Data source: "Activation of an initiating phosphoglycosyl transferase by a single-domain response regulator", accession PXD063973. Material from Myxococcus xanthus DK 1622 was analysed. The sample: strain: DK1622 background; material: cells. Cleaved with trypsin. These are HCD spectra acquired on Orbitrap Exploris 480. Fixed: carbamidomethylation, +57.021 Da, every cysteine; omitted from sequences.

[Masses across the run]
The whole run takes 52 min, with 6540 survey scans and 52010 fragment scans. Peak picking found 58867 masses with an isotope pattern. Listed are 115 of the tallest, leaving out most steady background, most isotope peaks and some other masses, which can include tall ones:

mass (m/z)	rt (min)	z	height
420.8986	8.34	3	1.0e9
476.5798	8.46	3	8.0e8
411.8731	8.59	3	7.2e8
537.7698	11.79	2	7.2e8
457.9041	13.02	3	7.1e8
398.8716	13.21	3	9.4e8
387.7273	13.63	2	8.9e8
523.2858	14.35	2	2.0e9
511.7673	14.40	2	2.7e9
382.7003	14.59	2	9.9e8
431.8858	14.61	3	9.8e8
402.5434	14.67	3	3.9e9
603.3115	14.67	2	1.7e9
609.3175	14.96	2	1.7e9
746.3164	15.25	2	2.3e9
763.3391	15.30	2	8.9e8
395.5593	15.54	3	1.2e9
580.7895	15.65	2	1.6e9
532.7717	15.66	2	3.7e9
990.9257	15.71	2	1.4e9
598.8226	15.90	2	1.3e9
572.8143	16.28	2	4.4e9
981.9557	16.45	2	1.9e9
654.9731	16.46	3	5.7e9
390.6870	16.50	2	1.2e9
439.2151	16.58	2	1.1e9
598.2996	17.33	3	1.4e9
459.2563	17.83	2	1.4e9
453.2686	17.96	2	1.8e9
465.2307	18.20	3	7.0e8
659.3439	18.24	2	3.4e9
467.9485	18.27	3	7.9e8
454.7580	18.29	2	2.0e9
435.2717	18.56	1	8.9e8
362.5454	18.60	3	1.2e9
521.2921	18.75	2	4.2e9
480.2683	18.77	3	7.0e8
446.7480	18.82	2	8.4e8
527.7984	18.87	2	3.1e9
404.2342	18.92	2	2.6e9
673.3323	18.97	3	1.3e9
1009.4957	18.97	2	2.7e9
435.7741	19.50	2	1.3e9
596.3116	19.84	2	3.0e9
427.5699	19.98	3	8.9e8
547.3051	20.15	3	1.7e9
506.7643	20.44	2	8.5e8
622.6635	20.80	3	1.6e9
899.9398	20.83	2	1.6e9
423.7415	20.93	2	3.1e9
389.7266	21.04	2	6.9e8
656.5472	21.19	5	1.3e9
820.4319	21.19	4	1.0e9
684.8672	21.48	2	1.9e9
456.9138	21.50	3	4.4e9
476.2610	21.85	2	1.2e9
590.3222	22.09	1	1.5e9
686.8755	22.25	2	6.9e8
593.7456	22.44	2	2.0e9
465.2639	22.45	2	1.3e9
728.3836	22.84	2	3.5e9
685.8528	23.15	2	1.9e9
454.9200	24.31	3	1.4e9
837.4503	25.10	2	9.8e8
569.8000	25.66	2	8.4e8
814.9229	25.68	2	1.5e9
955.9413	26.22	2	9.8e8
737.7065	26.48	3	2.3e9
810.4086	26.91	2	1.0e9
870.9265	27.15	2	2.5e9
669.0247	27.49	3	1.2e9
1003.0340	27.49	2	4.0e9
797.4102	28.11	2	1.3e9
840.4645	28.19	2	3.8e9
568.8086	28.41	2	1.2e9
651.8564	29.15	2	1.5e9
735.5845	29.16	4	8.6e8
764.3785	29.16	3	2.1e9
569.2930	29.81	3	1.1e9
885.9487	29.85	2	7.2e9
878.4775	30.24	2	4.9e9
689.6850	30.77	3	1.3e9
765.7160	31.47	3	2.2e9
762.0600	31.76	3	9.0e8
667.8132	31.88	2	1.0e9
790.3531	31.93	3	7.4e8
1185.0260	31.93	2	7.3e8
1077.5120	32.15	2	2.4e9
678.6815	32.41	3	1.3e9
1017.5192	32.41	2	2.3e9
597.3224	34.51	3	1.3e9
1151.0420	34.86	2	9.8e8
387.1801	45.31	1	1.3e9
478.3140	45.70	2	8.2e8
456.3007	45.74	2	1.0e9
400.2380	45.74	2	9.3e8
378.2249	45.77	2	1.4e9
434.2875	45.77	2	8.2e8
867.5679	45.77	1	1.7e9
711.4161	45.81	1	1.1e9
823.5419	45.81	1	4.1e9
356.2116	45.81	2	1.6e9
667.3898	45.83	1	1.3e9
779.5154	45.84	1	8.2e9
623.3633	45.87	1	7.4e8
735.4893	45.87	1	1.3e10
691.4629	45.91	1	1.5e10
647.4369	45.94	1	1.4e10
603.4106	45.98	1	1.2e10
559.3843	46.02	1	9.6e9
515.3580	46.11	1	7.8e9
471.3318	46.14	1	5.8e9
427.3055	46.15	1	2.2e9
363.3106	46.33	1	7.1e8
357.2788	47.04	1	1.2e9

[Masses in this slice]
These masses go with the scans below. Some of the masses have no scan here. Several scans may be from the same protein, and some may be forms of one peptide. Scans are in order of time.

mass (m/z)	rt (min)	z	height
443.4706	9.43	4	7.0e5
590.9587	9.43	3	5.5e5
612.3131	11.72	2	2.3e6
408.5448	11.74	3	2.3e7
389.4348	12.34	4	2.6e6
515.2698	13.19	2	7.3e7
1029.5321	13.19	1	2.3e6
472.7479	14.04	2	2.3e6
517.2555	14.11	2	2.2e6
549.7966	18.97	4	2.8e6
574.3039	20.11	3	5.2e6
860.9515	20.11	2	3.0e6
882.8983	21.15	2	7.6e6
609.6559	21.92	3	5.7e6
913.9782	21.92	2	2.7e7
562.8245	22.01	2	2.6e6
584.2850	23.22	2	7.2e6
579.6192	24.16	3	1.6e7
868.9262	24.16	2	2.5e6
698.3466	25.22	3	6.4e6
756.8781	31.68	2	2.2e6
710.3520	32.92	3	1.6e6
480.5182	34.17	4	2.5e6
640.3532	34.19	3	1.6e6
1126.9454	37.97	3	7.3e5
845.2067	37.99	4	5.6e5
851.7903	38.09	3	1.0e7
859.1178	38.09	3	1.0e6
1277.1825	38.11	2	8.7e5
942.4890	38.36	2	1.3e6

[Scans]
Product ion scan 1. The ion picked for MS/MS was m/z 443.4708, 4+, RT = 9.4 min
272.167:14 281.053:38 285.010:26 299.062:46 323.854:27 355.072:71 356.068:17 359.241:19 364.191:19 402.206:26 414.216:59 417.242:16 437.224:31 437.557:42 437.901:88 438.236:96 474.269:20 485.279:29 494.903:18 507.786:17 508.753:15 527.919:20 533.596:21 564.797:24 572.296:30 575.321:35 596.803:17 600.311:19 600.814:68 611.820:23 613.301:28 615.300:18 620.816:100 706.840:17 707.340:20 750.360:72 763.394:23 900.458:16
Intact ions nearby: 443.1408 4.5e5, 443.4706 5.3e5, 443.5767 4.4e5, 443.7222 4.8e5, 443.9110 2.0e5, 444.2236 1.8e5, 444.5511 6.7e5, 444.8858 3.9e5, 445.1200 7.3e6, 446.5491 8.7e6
Candidates:
1. TAVSGDPKDHSTTDLAR	0.99
From: D-beta-D-heptose 1-phosphate adenosyltransferase (MXAN_4709, Q1D3A2)
What each peak is:
y(3) 359.241
y(11) 3+ 414.216
y(4) 474.269
y(15) 3+ 533.596
y(10) 2+ 572.296
y(5) 575.321
y(11)-H2O 2+ 611.820
y(11) 2+ 620.816
y(13) 2+ 706.840
y(13) 2+ M+1 707.340
y(14) 2+ 750.360
y(7) 763.394
y(8) 900.458

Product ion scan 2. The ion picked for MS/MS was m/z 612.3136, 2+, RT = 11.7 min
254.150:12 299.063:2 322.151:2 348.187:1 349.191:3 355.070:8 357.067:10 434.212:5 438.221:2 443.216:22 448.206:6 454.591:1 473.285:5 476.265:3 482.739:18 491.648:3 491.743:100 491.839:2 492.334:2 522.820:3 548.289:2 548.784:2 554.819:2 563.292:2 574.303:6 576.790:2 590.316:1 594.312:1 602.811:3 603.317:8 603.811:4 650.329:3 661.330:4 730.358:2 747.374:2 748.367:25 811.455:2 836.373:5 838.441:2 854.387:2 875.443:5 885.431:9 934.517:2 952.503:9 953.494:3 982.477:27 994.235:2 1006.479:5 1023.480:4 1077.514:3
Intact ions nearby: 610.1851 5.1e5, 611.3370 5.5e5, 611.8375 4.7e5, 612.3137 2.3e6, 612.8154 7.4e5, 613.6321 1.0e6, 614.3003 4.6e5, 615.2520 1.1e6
Candidates:
1. AGIPHSSPQMAK	0.99
From: 5'-nucleotidase family protein (MXAN_2470, Q1D9I3)
What each peak is:
internal PHS 322.151
y(3) 349.191
y(8)-H2O 2+ 434.212
b(9) 2+ 438.221
y(8) 2+ 443.216
b(5) 476.265
y(9)-H2O 2+ 482.739
y(9) 2+ 491.743
y(10) 2+ 548.289
b(6) 563.292
y(5) 574.303
y(11) 2+ 576.790
prec-H2O 2+ 603.317
prec-NH3 2+ 603.811
b(7) 650.329
y(6) 661.330
y(7)-H2O 730.358
b(8) 747.374
y(7) 748.367
b(9) 875.443
y(8) 885.431
y(9) 982.477
b(10) 1006.479
b(11) 1077.514

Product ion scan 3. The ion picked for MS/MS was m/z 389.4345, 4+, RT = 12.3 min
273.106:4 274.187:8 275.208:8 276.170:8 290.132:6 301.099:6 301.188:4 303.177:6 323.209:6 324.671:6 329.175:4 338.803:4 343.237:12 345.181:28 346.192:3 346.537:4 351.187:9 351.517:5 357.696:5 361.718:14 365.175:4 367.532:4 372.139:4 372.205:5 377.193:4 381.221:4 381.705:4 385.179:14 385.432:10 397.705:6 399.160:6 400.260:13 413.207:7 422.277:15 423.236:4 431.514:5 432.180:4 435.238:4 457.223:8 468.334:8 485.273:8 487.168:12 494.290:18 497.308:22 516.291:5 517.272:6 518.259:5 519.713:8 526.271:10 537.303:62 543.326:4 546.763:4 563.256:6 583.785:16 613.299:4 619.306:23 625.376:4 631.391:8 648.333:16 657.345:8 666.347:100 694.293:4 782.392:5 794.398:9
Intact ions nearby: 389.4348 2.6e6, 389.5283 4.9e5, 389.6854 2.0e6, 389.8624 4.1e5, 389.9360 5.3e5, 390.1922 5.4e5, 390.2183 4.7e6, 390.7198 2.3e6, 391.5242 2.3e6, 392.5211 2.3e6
Candidates:
1. WMADEKHCPGPVK	0.99
From: 5'-nucleotidase family protein (MXAN_2470, Q1D9I3)
What each peak is:
a(2) 290.132
y(6) 2+ 329.175
y(3) 343.237
y(9) 3+ 351.187
prec-NH3 4+ 385.179
prec-NH3 4+ M+1 385.432
y(7) 2+ 397.705
y(4) 400.260
y(11) 3+ 413.207
y(5) 497.308
y(9)-H2O 2+ 517.272
y(9) 2+ 526.271
y(10) 2+ 583.785
y(11) 2+ 619.306
y(6) 657.345
y(7) 794.398

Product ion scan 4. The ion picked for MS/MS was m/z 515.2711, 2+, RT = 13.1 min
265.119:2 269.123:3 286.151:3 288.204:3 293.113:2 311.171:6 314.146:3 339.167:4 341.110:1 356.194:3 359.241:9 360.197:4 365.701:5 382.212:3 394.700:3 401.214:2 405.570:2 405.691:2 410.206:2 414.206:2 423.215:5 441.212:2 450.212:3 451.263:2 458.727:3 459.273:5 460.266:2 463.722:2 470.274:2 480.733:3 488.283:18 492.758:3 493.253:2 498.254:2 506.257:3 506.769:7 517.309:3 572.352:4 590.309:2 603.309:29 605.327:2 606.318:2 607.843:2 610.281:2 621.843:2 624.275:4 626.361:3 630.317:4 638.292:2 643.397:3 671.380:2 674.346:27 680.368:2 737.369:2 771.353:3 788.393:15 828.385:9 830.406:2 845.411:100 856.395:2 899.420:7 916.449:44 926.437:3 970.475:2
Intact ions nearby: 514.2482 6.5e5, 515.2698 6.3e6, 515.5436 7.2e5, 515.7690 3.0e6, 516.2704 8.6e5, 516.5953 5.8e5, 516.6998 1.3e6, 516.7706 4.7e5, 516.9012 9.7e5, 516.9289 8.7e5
Candidates:
1. LAGNADEAIR	0.99
From: ABC-three component systems C-terminal domain-containing protein (MXAN_1904, Q1DB24)
What each peak is:
y(2) 288.204
internal AGNA 314.146
b(4)-NH3 339.167
b(4) 356.194
y(3) 359.241
y(7) 2+ 394.700
b(5)-NH3 410.206
y(8)-H2O 2+ 414.206
y(8) 2+ 423.215
y(9)-NH3 2+ 450.212
y(9) 2+ 458.727
y(4)-H2O 470.274
y(4) 488.283
y(5) 603.309
y(6) 674.346
y(7) 788.393
y(8)-NH3 828.385
y(8) 845.411
y(9)-NH3 899.420
y(9) 916.449

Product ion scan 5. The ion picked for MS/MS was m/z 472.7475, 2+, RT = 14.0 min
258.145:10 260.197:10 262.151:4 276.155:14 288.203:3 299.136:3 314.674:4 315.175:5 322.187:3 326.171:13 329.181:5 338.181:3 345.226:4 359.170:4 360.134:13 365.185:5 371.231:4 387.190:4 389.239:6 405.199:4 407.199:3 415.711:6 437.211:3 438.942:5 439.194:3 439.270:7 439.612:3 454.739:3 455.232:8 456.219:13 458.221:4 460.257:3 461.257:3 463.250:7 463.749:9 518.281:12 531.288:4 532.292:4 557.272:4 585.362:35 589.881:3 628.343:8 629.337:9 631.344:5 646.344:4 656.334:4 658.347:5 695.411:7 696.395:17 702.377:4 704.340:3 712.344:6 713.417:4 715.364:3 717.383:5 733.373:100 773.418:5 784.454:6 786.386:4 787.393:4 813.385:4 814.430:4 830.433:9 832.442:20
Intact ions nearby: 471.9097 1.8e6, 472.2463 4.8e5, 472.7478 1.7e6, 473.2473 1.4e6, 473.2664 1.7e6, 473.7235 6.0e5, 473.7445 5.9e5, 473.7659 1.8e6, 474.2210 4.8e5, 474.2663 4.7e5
Candidates:
1. CAQPVELK	0.99
From: 5'-nucleotidase family protein (MXAN_2470, Q1D9I3)
What each peak is:
y(2) 260.197
internal PVE 326.171
b(3) 360.134
y(3)-H2O 371.231
y(3) 389.239
y(5) 585.362
y(6)-H2O 695.411
y(6)-NH3 696.395
y(6) 713.417
y(7) 784.454
Another precursor seems to contribute: LVSQLEEK [z=2] - y(2) 276.155, y(3) 405.199, y(4) 518.281, y(5) 646.344, y(6) 733.373, y(7) 832.442

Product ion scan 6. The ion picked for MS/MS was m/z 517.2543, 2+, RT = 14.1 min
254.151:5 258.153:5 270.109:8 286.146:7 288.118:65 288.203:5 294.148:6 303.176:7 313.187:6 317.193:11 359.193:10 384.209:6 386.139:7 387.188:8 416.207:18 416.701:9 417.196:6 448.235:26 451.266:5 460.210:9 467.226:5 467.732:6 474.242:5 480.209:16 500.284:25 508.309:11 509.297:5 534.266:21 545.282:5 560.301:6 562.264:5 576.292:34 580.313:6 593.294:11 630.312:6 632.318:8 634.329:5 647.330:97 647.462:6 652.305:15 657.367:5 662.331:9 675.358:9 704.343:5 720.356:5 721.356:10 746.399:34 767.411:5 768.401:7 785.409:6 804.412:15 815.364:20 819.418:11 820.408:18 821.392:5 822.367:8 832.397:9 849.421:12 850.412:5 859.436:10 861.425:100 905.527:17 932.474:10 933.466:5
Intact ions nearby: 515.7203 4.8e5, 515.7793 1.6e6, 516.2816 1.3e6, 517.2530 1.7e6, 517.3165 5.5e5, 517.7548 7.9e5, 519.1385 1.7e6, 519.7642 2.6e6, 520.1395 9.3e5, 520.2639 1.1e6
Candidates:
1. TADVAQMAAR	0.90
From: Phospholipase/carboxylesterase family protein (MXAN_5251, Q1D1S0)
What each peak is:
b(3)-H2O 270.109
b(3) 288.118
y(3) 317.193
a(4) 359.193
b(4) 387.188
y(4) 448.235
y(5) 576.292
y(6) 647.330
y(7) 746.399
y(8) 861.425

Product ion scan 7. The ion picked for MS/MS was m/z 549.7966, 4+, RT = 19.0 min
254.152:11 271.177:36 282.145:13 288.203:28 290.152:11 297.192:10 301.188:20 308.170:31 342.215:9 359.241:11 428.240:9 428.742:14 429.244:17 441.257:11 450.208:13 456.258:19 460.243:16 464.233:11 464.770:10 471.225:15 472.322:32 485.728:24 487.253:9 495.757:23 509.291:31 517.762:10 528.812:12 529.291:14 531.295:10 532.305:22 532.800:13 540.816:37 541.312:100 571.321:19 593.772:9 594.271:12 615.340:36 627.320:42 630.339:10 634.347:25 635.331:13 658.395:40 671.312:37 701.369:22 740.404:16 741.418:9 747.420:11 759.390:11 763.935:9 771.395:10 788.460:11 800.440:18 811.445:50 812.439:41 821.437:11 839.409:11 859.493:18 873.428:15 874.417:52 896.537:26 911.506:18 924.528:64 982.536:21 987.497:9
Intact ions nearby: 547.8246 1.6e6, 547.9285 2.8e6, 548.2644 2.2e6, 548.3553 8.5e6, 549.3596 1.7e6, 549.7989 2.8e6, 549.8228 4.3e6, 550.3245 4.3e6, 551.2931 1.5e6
Candidates:
1. AHVTFDPAKPAGEKLTGLDTK	0.90
From: 5'-nucleotidase family protein (MXAN_2470, Q1D9I3)
What each peak is:
b(3) 308.170
y(15) 3+ 509.291
y(10) 2+ 531.295
y(12) 2+ 615.340
y(18) 3+ 630.339
y(6) 634.347
b(6) 671.312
y(7) 747.420
y(16)-NH3 2+ 812.439
b(8) 839.409

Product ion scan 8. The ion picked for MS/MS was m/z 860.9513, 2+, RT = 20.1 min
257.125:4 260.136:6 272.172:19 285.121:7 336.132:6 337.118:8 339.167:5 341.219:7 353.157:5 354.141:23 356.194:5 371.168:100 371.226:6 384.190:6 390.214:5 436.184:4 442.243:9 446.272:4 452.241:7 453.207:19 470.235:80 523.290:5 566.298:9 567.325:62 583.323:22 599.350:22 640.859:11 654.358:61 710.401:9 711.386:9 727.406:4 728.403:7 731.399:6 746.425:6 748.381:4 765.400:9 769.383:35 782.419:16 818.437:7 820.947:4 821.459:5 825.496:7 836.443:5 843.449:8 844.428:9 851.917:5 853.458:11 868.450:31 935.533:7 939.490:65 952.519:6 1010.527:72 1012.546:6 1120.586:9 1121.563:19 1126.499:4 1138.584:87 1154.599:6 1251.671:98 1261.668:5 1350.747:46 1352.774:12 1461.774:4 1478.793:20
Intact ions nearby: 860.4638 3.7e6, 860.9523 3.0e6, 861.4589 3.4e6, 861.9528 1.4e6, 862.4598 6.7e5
Candidates:
1. NQQVIQAAVDSPPTPR	0.99
From: ABC-three component systems C-terminal domain-containing protein (MXAN_1904, Q1DB24)
What each peak is:
internal QQ 257.125
y(2) 272.172
internal QVI 341.219
b(3)-H2O 353.157
b(3)-NH3 354.141
y(3)-NH3 356.194
b(3) 371.168
a(4) 442.243
b(4)-NH3 453.207
b(4) 470.235
b(5)-NH3 566.298
y(5) 567.325
b(5) 583.323
y(6) 654.358
b(6) 711.386
y(14)-NH3 2+ 731.399
b(7)-NH3 765.400
y(7) 769.383
b(7) 782.419
b(8)-NH3 836.443
b(8) 853.458
y(8) 868.450
y(9) 939.490
b(9) 952.519
y(10) 1010.527
y(11)-H2O 1120.586
y(11)-NH3 1121.563
y(11) 1138.584
b(11) 1154.599
y(12) 1251.671
y(13) 1350.747
y(14)-NH3 1461.774
y(14) 1478.793

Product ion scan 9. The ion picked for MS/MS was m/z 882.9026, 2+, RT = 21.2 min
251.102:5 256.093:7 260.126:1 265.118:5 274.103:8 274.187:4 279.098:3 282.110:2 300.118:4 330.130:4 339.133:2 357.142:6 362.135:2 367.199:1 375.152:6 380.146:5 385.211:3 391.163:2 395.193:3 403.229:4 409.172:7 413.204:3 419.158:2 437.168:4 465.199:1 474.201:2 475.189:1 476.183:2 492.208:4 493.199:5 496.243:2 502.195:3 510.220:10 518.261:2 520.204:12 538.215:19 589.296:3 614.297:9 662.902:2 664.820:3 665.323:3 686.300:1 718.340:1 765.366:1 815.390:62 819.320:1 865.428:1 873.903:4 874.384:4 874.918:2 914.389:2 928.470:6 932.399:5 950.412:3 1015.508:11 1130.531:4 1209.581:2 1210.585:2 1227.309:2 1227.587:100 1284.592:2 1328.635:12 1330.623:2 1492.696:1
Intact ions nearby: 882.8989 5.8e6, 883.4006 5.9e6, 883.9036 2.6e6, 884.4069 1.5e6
Candidates:
1. GTDYTPDSIPEADEVR	0.99
From: D-beta-D-heptose 1-phosphate adenosyltransferase (MXAN_4709, Q1D3A2)
What each peak is:
internal DY-CO 251.102
b(3)-H2O 256.093
internal YT 265.118
b(3) 274.103
y(2) 274.187
internal DY 279.098
internal PDS-H2O 282.110
internal PDS 300.118
internal TDY-H2O 362.135
internal TDY 380.146
y(3) 403.229
a(4) 409.172
internal PDSI 413.204
b(4)-H2O 419.158
b(4) 437.168
a(5) 510.220
y(4) 518.261
b(5)-H2O 520.204
b(5) 538.215
y(5) 589.296
y(11) 2+ 614.297
y(12) 2+ 664.820
y(12) 2+ M+1 665.323
y(6) 718.340
y(7) 815.390
b(8)-H2O 819.320
prec-H2O 2+ 873.903
prec-NH3 2+ 874.384
y(8) 928.470
b(9)-H2O 932.399
b(9) 950.412
y(9) 1015.508
y(10) 1130.531
y(11)-H2O 1209.581
y(11)-H2O M+1 1210.585
y(11) 1227.587
y(12) 1328.635

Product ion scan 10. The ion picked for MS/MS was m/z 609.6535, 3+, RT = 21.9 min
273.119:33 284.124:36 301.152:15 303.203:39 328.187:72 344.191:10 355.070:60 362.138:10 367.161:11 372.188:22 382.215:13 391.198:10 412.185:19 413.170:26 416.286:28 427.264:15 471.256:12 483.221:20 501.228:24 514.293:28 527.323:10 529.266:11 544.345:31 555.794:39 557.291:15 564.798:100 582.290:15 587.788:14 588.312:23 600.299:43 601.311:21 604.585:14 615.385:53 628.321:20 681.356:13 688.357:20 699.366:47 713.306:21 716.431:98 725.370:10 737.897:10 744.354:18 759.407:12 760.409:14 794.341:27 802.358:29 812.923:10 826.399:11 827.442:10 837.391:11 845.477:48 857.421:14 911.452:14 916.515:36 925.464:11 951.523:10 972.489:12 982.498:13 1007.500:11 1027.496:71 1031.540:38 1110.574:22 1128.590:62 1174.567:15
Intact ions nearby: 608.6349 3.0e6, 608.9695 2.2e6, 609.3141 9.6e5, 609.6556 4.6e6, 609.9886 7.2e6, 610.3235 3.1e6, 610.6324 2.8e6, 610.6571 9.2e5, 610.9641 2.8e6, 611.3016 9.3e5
Candidates:
1. VVEVSGGAPDAETAQLVGK	0.99
From: 5'-nucleotidase family protein (MXAN_2470, Q1D9I3)
What each peak is:
internal SGGA 273.119
internal APD 284.124
internal TAQ 301.152
y(3) 303.203
b(3) 328.187
internal PDAE 413.170
y(4) 416.286
b(5) 514.293
y(5)-NH3 527.323
y(5) 544.345
y(11)-H2O 2+ 555.794
y(11) 2+ 564.798
y(6) 615.385
b(7) 628.321
b(8)-H2O 681.356
b(8) 699.366
y(7) 716.431
y(8) 845.477
b(10) 911.452
y(9) 916.515
b(11) 982.498
y(10) 1031.540
y(11)-H2O 1110.574
y(11) 1128.590

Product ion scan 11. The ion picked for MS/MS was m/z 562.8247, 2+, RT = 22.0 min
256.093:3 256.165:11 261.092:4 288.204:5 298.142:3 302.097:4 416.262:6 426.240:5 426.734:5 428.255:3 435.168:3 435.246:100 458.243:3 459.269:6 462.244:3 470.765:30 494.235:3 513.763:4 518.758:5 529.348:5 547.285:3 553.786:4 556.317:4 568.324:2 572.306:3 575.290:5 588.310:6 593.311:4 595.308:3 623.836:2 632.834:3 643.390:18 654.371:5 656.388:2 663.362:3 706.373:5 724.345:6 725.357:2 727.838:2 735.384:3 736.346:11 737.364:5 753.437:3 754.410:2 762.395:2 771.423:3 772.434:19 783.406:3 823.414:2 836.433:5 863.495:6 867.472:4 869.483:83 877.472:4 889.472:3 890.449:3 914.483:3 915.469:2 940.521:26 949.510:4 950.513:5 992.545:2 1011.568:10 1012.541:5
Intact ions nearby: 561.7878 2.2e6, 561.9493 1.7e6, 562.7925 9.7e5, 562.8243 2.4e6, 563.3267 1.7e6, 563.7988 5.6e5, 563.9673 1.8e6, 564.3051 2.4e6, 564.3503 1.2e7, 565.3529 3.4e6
Candidates:
1. LAAPENLQLR	0.99
From: ABC-three component systems C-terminal domain-containing protein (MXAN_1904, Q1DB24)
What each peak is:
b(3) 256.165
y(2) 288.204
internal APE 298.142
y(3) 416.262
y(7)-H2O 2+ 426.240
y(7)-NH3 2+ 426.734
y(7) 2+ 435.246
y(8) 2+ 470.765
y(4) 529.348
y(5) 643.390
y(6) 772.434
y(7) 869.483
y(8) 940.521
y(9) 1011.568

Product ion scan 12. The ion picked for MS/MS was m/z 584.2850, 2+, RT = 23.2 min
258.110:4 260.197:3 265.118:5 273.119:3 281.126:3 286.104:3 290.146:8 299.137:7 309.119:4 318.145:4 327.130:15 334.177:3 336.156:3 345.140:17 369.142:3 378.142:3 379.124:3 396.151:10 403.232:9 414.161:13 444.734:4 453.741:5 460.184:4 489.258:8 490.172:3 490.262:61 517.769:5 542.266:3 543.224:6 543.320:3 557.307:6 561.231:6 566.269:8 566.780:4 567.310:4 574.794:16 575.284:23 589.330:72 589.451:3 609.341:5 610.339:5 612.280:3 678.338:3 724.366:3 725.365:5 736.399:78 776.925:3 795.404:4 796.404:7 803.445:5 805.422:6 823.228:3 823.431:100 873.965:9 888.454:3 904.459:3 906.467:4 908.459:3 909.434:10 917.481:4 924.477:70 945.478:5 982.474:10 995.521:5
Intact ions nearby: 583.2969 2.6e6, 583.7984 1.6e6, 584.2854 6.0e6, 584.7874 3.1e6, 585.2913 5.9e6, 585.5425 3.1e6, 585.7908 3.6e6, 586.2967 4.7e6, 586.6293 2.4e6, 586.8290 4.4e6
Candidates:
1. DGATSFVSLDR	0.99
From: 5'-nucleotidase family protein (MXAN_2470, Q1D9I3)
What each peak is:
y(2)-NH3 273.119
y(2) 290.146
internal TSF-H2O 318.145
b(4)-H2O 327.130
internal SFV 334.177
internal TSF 336.156
b(4) 345.140
y(3) 403.232
b(5)-H2O 414.161
y(8)-H2O 2+ 453.741
y(9)-H2O 2+ 489.258
y(4) 490.262
y(10)-H2O 2+ 517.769
b(6)-H2O 561.231
prec-H2O 2+ 575.284
y(5) 589.330
y(6) 736.399
y(7)-H2O 805.422
y(7) 823.431
y(8)-H2O 906.467
y(8) 924.477
y(9) 995.521

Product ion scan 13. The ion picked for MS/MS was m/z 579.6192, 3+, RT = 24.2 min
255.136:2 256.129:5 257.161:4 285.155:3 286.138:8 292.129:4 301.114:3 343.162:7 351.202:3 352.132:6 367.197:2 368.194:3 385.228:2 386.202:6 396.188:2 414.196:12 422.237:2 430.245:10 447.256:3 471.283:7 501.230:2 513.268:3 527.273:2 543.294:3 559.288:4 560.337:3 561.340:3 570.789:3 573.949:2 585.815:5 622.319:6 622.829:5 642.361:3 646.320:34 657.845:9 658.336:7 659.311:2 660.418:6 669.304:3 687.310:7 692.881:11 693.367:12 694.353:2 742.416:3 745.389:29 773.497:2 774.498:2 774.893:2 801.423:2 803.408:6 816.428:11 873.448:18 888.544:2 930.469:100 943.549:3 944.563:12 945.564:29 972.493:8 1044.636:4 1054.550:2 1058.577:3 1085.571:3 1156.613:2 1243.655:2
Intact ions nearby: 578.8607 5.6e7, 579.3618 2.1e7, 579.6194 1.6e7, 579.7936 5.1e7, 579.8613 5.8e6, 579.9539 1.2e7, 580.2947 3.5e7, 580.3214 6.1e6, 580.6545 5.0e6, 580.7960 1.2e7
Candidates:
1. MGYAASALGNHELAFGK	0.90
From: 5'-nucleotidase family protein (MXAN_2470, Q1D9I3)
What each peak is:
y(3) 351.202
b(3) 352.132
y(4) 422.237
y(10) 2+ 543.294
prec-NH3 3+ 573.949
y(12) 2+ 622.319
y(13) 2+ 657.845
y(14) 2+ 693.367
y(15) 2+ 774.893
y(7) 801.423
y(16) 2+ 803.408
y(9) 972.493
y(10) 1085.571
y(11) 1156.613
y(12) 1243.655
Another precursor seems to contribute: DLGGAVSEWPK [z=2] - b(3) 286.138, b(4) 343.162, b(5) 414.196, y(3) 430.245, b(6) 513.268, y(4) 559.288, y(5) 646.320, y(6) 745.389, y(7) 816.428, y(8) 873.448, y(9) 930.469

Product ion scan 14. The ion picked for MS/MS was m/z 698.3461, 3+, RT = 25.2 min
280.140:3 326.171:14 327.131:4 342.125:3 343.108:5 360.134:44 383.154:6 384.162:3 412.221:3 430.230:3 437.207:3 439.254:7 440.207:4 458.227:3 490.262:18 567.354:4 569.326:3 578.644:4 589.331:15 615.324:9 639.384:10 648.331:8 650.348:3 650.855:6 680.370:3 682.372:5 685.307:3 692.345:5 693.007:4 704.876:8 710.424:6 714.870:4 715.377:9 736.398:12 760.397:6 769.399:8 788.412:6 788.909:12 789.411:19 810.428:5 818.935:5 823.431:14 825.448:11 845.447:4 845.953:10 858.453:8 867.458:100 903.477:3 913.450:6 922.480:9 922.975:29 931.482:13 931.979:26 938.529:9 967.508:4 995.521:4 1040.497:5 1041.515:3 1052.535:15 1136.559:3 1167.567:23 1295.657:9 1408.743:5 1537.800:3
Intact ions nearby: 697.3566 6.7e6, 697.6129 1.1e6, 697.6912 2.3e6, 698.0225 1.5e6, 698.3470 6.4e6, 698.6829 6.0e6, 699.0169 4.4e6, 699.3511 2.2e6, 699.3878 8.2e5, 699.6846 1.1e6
Relative to scan 12, the neutral mass is about 925.46 Da heavier. The peaks in common include scan 12's y(4), y(5), y(6), y(7) and y(9).
Candidates:
1. CAQPVELKDGATSFVSLDR	0.99
From: 5'-nucleotidase family protein (MXAN_2470, Q1D9I3)
What each peak is:
internal PVE 326.171
b(3)-H2O 342.125
b(3)-NH3 343.108
b(3) 360.134
y(7) 2+ 412.221
internal PVEL 439.254
y(4) 490.262
internal PVELK 567.354
y(16) 3+ 578.644
y(5) 589.331
y(12) 2+ 648.331
internal PVELKD 682.372
b(6) 685.307
prec-H2O 3+ 692.345
y(13) 2+ 704.876
y(6) 736.398
y(14)-H2O 2+ 760.397
y(14) 2+ 769.399
y(15)-NH3 2+ 810.428
y(15) 2+ 818.935
y(7) 823.431
y(16)-H2O 2+ 858.453
y(16) 2+ 867.458
y(17)-H2O 2+ 922.480
y(17)-NH3 2+ 922.975
y(17) 2+ 931.482
y(17) 2+ M+1 931.979
y(9) 995.521
b(9) 1041.515
y(10) 1052.535
y(11) 1167.567
y(12) 1295.657
y(13) 1408.743
y(14) 1537.800

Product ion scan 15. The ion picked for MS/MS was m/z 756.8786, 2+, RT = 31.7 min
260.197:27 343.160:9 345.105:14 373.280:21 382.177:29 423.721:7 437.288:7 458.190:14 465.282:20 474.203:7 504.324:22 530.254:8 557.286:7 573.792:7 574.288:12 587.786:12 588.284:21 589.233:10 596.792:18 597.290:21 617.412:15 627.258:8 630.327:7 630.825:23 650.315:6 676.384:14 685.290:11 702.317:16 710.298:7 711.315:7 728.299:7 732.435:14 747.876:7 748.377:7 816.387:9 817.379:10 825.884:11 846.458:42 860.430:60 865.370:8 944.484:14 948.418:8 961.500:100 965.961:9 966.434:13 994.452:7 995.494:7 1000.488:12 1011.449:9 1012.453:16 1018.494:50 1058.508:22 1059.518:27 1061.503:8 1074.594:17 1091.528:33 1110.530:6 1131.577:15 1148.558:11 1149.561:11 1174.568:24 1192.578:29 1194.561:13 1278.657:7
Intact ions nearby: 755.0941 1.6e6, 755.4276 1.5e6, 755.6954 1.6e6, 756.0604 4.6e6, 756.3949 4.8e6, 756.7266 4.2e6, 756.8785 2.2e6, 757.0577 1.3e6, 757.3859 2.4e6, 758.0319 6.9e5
Candidates:
1. SFFLGTPTAEVMGR	0.85
2. another sequence or form	0.15
From: 5'-nucleotidase family protein (MXAN_2470, Q1D9I3)
What each peak is:
b(3) 382.177
y(11)-H2O 2+ 557.286
y(12)-H2O 2+ 630.825
prec-H2O 2+ 747.876
prec-NH3 2+ 748.377
y(8) 860.430
y(10)-H2O 1000.488
y(10) 1018.494
y(11) 1131.577
y(12) 1278.657

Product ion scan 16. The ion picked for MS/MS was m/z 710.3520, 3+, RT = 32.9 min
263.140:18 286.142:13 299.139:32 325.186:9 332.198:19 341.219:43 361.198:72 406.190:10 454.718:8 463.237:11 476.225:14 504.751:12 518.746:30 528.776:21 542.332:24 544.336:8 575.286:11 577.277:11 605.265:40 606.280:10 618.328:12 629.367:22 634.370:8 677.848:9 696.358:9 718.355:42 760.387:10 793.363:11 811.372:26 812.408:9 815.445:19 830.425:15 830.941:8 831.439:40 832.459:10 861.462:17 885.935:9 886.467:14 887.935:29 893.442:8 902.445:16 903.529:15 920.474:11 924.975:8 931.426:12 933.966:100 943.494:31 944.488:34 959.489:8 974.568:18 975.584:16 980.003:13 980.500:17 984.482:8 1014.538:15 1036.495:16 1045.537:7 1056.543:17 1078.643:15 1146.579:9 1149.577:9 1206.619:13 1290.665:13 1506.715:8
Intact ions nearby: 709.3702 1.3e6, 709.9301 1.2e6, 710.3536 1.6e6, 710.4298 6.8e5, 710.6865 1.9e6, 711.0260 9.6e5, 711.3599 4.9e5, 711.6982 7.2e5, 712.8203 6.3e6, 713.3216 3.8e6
Candidates:
1. VYPGLGHDFSPQLIEDWR	0.99
From: Phospholipase/carboxylesterase family protein (MXAN_5251, Q1D1S0)
What each peak is:
b(2) 263.140
internal PGLG 325.186
a(3) 332.198
y(2) 361.198
y(3) 476.225
y(8) 2+ 528.776
internal PGLGHD 577.277
y(4) 605.265
internal PQLIED 696.358
y(5) 718.355
y(6) 831.439
y(16) 2+ 933.966
y(7) 959.489
y(8) 1056.543
y(10) 1290.665
Another precursor seems to contribute: GDIACDTVVLAAGAWSPQVAK [z=3] - b(3) 286.142, y(5) 542.332, y(7) 815.445, y(9) 943.494, y(10) 1014.538

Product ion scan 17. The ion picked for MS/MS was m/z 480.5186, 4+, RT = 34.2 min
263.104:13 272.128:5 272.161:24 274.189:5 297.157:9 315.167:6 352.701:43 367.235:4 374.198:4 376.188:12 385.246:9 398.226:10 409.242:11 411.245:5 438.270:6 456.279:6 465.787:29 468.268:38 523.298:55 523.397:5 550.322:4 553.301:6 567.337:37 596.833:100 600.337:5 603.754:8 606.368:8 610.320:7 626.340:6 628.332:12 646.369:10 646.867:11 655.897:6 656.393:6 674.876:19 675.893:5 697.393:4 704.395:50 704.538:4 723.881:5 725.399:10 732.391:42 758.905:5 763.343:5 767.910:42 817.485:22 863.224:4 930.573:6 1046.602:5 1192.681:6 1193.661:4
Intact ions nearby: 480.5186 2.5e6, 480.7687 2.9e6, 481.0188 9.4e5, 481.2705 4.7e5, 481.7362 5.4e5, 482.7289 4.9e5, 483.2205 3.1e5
Candidates:
1. TVALAN(+0.98)GVFDLLHVGHVR	0.99
From: D-beta-D-heptose 1-phosphate adenosyltransferase (MXAN_4709, Q1D3A2)
What each peak is:
internal FD 263.104
b(3) 272.161
y(2) 274.189
y(6) 2+ 352.701
b(4)-H2O 367.235
internal FDL 376.188
b(4) 385.246
y(10) 3+ 398.226
y(7) 2+ 409.242
y(3) 411.245
b(5)-H2O 438.270
b(5) 456.279
y(8) 2+ 465.787
y(4) 468.268
y(9) 2+ 523.298
b(6)-H2O 553.301
y(5) 567.337
y(10) 2+ 596.833
a(7) 600.337
b(7)-H2O 610.320
b(7) 628.332
y(11) 2+ 646.369
y(11) 2+ M+1 646.867
y(12) 2+ 674.876
y(6) 704.395
y(13)-NH3 2+ 723.881
y(13) 2+ 732.391
y(14)-H2O 2+ 758.905
y(14) 2+ 767.910
y(7) 817.485
y(8) 930.573

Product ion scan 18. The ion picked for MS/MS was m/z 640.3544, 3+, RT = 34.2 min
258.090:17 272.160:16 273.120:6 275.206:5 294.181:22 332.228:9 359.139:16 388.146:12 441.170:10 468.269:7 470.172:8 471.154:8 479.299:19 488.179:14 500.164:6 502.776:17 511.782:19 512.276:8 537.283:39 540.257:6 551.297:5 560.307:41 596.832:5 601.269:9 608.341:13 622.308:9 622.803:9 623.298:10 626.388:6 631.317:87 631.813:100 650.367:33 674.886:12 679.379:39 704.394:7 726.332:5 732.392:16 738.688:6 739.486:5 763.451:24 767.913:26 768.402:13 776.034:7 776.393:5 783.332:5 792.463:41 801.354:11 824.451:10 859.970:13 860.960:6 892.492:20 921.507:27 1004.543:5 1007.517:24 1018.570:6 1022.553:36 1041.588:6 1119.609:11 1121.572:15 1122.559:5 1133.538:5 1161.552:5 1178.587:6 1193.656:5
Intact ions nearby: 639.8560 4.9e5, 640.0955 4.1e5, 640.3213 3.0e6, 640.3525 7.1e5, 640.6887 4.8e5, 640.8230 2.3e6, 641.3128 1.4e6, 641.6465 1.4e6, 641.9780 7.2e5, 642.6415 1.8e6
Same neutral mass as scan 17, at another charge and at about the same time. Recurring here: that scan's b(3), y(4), y(6), y(10) 2+, y(13) 2+ and y(14) 2+.
Candidates:
1. TVALAN(+0.98)GVFDLLHVGHVR	0.90
From: D-beta-D-heptose 1-phosphate adenosyltransferase (MXAN_4709, Q1D3A2)
What each peak is:
b(3) 272.160
y(4) 468.269
y(10) 2+ 596.832
y(6) 704.394
y(13) 2+ 732.392
y(14) 2+ 767.913
y(15) 2+ 824.451
y(16) 2+ 859.970

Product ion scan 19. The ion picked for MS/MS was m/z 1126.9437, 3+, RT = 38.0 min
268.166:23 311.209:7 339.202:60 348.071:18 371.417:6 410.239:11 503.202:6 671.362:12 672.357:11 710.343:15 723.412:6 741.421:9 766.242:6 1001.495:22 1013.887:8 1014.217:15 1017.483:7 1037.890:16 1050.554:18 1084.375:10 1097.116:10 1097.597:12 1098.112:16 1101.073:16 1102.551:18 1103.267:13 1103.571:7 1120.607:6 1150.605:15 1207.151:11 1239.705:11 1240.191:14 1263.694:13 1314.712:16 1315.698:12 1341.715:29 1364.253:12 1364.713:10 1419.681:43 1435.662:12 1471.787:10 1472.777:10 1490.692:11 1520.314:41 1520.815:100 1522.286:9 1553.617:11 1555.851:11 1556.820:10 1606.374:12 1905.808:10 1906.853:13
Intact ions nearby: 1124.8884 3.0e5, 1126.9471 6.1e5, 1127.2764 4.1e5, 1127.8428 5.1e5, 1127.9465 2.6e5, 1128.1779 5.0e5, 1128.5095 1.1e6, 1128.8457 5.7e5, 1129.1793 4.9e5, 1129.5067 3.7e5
Candidates:
1. APVAPSEVTLLVTGGAFGQLQPSEGKGGAAELLGR via the M+1 peak	0.90
From: 5'-nucleotidase family protein (MXAN_2470, Q1D9I3)
What each peak is:
b(3) 268.166
a(4) 311.209
b(4) 339.202
y(14) 2+ 671.362
y(22) 2+ 1050.554
y(23) 2+ 1101.073
prec-H2O 3+ 1120.607
y(24) 2+ 1150.605
y(25) 2+ 1207.151
y(26) 2+ 1263.694
y(14) 1341.715
y(30) 2+ 1471.787
y(31) 2+ 1520.314
y(31) 2+ M+1 1520.815

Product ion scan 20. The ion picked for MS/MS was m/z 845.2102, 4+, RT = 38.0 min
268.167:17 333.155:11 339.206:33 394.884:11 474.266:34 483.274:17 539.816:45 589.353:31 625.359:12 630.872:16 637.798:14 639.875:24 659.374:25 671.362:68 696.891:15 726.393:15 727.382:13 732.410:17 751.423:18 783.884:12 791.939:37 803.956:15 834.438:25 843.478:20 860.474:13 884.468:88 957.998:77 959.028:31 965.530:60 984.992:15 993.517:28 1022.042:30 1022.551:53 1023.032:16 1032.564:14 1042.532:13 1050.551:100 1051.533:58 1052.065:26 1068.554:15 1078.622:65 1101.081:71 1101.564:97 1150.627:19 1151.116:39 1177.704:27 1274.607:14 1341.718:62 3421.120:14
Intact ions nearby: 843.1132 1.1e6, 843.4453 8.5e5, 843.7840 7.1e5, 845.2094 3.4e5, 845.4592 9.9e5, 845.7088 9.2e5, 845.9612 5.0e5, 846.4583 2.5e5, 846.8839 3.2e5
Candidates:
1. APVAPSEVTLLVTGGAFGQLQPSEGKGGAAELLGR	0.80
2. PAVAPSEVTLLVTGGAFGQLQPSEGKGGAAELLGR	0.10
From: 5'-nucleotidase family protein (MXAN_2470, Q1D9I3), if the peptide is right
What each peak is (best match):
b(3) 268.167
internal FGQ 333.155
b(4) 339.206
y(14) 2+ 671.362
y(15)-H2O 2+ 726.393
y(16) 2+ 791.939
b(9)-H2O 834.438
y(9) 843.478
y(18) 2+ 884.468
y(19) 2+ 957.998
b(10) 965.530
y(20)-NH3 2+ 984.992
y(20) 2+ 993.517
y(21) 2+ 1022.042
y(21) 2+ M+1 1022.551
y(22) 2+ 1050.551
b(11) 1078.622
y(23) 2+ 1101.081
y(24) 2+ 1150.627
b(12) 1177.704
y(14) 1341.718

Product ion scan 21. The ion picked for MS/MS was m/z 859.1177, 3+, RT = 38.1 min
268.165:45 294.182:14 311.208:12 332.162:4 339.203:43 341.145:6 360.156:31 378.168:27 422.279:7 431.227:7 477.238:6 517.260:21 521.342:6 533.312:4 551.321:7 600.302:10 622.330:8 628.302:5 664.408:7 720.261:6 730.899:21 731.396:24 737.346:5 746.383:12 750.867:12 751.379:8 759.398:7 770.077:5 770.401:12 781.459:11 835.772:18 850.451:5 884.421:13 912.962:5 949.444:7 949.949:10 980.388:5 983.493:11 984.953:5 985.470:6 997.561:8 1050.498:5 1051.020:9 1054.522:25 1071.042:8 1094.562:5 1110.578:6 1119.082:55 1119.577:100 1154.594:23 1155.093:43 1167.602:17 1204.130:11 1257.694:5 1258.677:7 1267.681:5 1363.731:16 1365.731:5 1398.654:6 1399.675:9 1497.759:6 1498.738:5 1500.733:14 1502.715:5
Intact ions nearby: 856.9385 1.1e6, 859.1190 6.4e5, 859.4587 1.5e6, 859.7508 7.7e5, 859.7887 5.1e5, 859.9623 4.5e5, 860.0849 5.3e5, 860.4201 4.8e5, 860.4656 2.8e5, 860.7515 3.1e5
Candidates: no peptide assigned

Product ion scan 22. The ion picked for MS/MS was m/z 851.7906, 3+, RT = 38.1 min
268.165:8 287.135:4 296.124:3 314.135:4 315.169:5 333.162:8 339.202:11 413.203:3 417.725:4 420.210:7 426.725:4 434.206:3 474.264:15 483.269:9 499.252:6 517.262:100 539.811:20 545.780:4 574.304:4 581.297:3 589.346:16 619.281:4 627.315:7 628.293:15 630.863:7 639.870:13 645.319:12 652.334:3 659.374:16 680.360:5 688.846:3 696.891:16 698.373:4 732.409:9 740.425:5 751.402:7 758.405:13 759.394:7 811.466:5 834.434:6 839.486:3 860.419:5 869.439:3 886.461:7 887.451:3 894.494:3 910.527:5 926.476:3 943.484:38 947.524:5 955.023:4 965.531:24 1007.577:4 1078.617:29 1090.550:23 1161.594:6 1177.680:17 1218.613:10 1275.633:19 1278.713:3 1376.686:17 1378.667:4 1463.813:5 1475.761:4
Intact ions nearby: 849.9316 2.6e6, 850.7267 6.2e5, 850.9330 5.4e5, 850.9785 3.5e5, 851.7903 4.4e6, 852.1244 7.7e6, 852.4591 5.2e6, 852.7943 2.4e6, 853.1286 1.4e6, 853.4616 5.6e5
Candidates:
1. APVAPSEVTLLVTGGAFGQLQPSEGK	0.99
From: 5'-nucleotidase family protein (MXAN_2470, Q1D9I3)
What each peak is:
b(3) 268.165
internal TGGA 287.135
internal PSE-H2O 296.124
internal PSE 314.135
y(3)-H2O 315.169
b(4) 339.202
internal PSEV 413.203
y(4) 420.210
y(5)-H2O 499.252
y(5) 517.262
y(10) 2+ 545.780
y(11) 2+ 581.297
y(6)-H2O 627.315
y(6)-NH3 628.293
y(6) 645.319
b(7) 652.334
y(14) 2+ 688.846
b(8) 751.402
y(7) 758.405
b(9)-H2O 834.434
y(8)-NH3 869.439
y(8) 886.461
y(9) 943.484
b(10)-H2O 947.524
b(10) 965.531
b(11) 1078.617
y(10) 1090.550
y(11) 1161.594
b(12) 1177.680
y(12) 1218.613
y(13) 1275.633
b(13) 1278.713
y(14) 1376.686
b(16) 1463.813
y(15) 1475.761

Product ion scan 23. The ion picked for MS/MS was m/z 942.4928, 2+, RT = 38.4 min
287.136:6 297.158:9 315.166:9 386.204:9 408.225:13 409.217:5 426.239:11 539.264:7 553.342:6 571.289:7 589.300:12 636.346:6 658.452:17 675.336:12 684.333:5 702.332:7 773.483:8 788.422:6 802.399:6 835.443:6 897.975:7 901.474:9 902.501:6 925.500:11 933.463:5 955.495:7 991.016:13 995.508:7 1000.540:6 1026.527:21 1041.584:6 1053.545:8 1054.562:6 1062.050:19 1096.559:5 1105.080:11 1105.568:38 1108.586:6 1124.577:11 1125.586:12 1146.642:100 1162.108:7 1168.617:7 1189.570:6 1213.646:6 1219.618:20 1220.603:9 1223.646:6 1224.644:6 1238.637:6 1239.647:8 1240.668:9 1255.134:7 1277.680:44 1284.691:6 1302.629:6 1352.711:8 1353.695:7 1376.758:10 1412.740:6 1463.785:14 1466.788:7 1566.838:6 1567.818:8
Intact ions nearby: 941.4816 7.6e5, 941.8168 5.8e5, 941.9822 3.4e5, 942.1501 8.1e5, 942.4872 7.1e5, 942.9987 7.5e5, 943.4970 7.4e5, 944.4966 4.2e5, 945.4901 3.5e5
Candidates:
1. GSIYSVMPFEN(+0.98)SLLVVK	0.90
From: 5'-nucleotidase family protein (MXAN_2470, Q1D9I3)
What each peak is:
b(6)-H2O 589.300
y(6) 658.452
y(7) 773.483
y(10) 1146.642
y(11) 1277.680
y(12) 1376.758
y(13) 1463.785

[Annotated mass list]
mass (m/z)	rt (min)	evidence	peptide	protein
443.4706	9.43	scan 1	TAVSGDPKDHSTTDLAR	D-beta-D-heptose 1-phosphate adenosyltransferase (Q1D3A2)
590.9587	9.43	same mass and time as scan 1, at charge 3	TAVSGDPKDHSTTDLAR	D-beta-D-heptose 1-phosphate adenosyltransferase (Q1D3A2)
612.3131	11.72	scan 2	AGIPHSSPQMAK	5'-nucleotidase family protein (Q1D9I3)
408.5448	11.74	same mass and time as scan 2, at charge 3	AGIPHSSPQMAK	5'-nucleotidase family protein (Q1D9I3)
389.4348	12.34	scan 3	WMADEKHCPGPVK	5'-nucleotidase family protein (Q1D9I3)
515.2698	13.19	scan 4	LAGNADEAIR	ABC-three component systems C-terminal domain-containing protein (Q1DB24)
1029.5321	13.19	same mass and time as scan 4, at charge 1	LAGNADEAIR	ABC-three component systems C-terminal domain-containing protein (Q1DB24)
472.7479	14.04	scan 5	CAQPVELK	5'-nucleotidase family protein (Q1D9I3)
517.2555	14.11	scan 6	TADVAQMAAR	Phospholipase/carboxylesterase family protein (Q1D1S0)
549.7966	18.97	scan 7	AHVTFDPAKPAGEKLTGLDTK	5'-nucleotidase family protein (Q1D9I3)
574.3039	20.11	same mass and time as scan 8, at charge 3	NQQVIQAAVDSPPTPR	ABC-three component systems C-terminal domain-containing protein (Q1DB24)
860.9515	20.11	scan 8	NQQVIQAAVDSPPTPR	ABC-three component systems C-terminal domain-containing protein (Q1DB24)
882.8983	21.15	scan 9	GTDYTPDSIPEADEVR	D-beta-D-heptose 1-phosphate adenosyltransferase (Q1D3A2)
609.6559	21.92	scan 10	VVEVSGGAPDAETAQLVGK	5'-nucleotidase family protein (Q1D9I3)
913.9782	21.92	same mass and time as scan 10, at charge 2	VVEVSGGAPDAETAQLVGK	5'-nucleotidase family protein (Q1D9I3)
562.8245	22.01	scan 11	LAAPENLQLR	ABC-three component systems C-terminal domain-containing protein (Q1DB24)
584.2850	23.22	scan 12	DGATSFVSLDR	5'-nucleotidase family protein (Q1D9I3)
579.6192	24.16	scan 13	MGYAASALGNHELAFGK	5'-nucleotidase family protein (Q1D9I3)
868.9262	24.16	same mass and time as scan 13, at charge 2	MGYAASALGNHELAFGK	5'-nucleotidase family protein (Q1D9I3)
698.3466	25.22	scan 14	CAQPVELKDGATSFVSLDR	5'-nucleotidase family protein (Q1D9I3)
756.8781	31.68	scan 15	SFFLGTPTAEVMGR	5'-nucleotidase family protein (Q1D9I3)
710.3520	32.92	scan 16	VYPGLGHDFSPQLIEDWR	Phospholipase/carboxylesterase family protein (Q1D1S0)
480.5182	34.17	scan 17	TVALAN(+0.98)GVFDLLHVGHVR	D-beta-D-heptose 1-phosphate adenosyltransferase (Q1D3A2)
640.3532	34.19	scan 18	TVALAN(+0.98)GVFDLLHVGHVR	D-beta-D-heptose 1-phosphate adenosyltransferase (Q1D3A2)
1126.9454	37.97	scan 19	APVAPSEVTLLVTGGAFGQLQPSEGKGGAAELLGR via the M+1 peak	5'-nucleotidase family protein (Q1D9I3)
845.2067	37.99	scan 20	APVAPSEVTLLVTGGAFGQLQPSEGKGGAAELLGR (uncertain)	5'-nucleotidase family protein (Q1D9I3), if the peptide is right
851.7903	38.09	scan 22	APVAPSEVTLLVTGGAFGQLQPSEGK	5'-nucleotidase family protein (Q1D9I3)
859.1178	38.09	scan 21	unknown	-
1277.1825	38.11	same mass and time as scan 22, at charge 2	APVAPSEVTLLVTGGAFGQLQPSEGK	5'-nucleotidase family protein (Q1D9I3)
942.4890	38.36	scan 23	GSIYSVMPFEN(+0.98)SLLVVK	5'-nucleotidase family protein (Q1D9I3)

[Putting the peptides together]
- Scans 1, 9, 17 and 18: 3 peptides of D-beta-D-heptose 1-phosphate adenosyltransferase (MXAN_4709, Q1D3A2). These scans cover residues 26-43, 117-132 and 138-154 of its 162 residues.
- Scans 2, 3, 5, 7, 10, 12, 13, 14, 15, 19, 22 and 23: 12 peptides of 5'-nucleotidase family protein (MXAN_2470, Q1D9I3). These scans cover residues 46-93, 120-150, 272-290, 298-337, 355-366 and 400-416 of its 513 residues. Scan 20 may belong here too.
- Scans 4, 8 and 11: 3 peptides of ABC-three component systems C-terminal domain-containing protein (MXAN_1904, Q1DB24). These scans cover residues 118-127, 189-204 and 239-248 of its 320 residues.
- Scans 6 and 16: 2 peptides of Phospholipase/carboxylesterase family protein (MXAN_5251, Q1D1S0). These scans cover residues 108-117 and 216-233 of its 246 residues.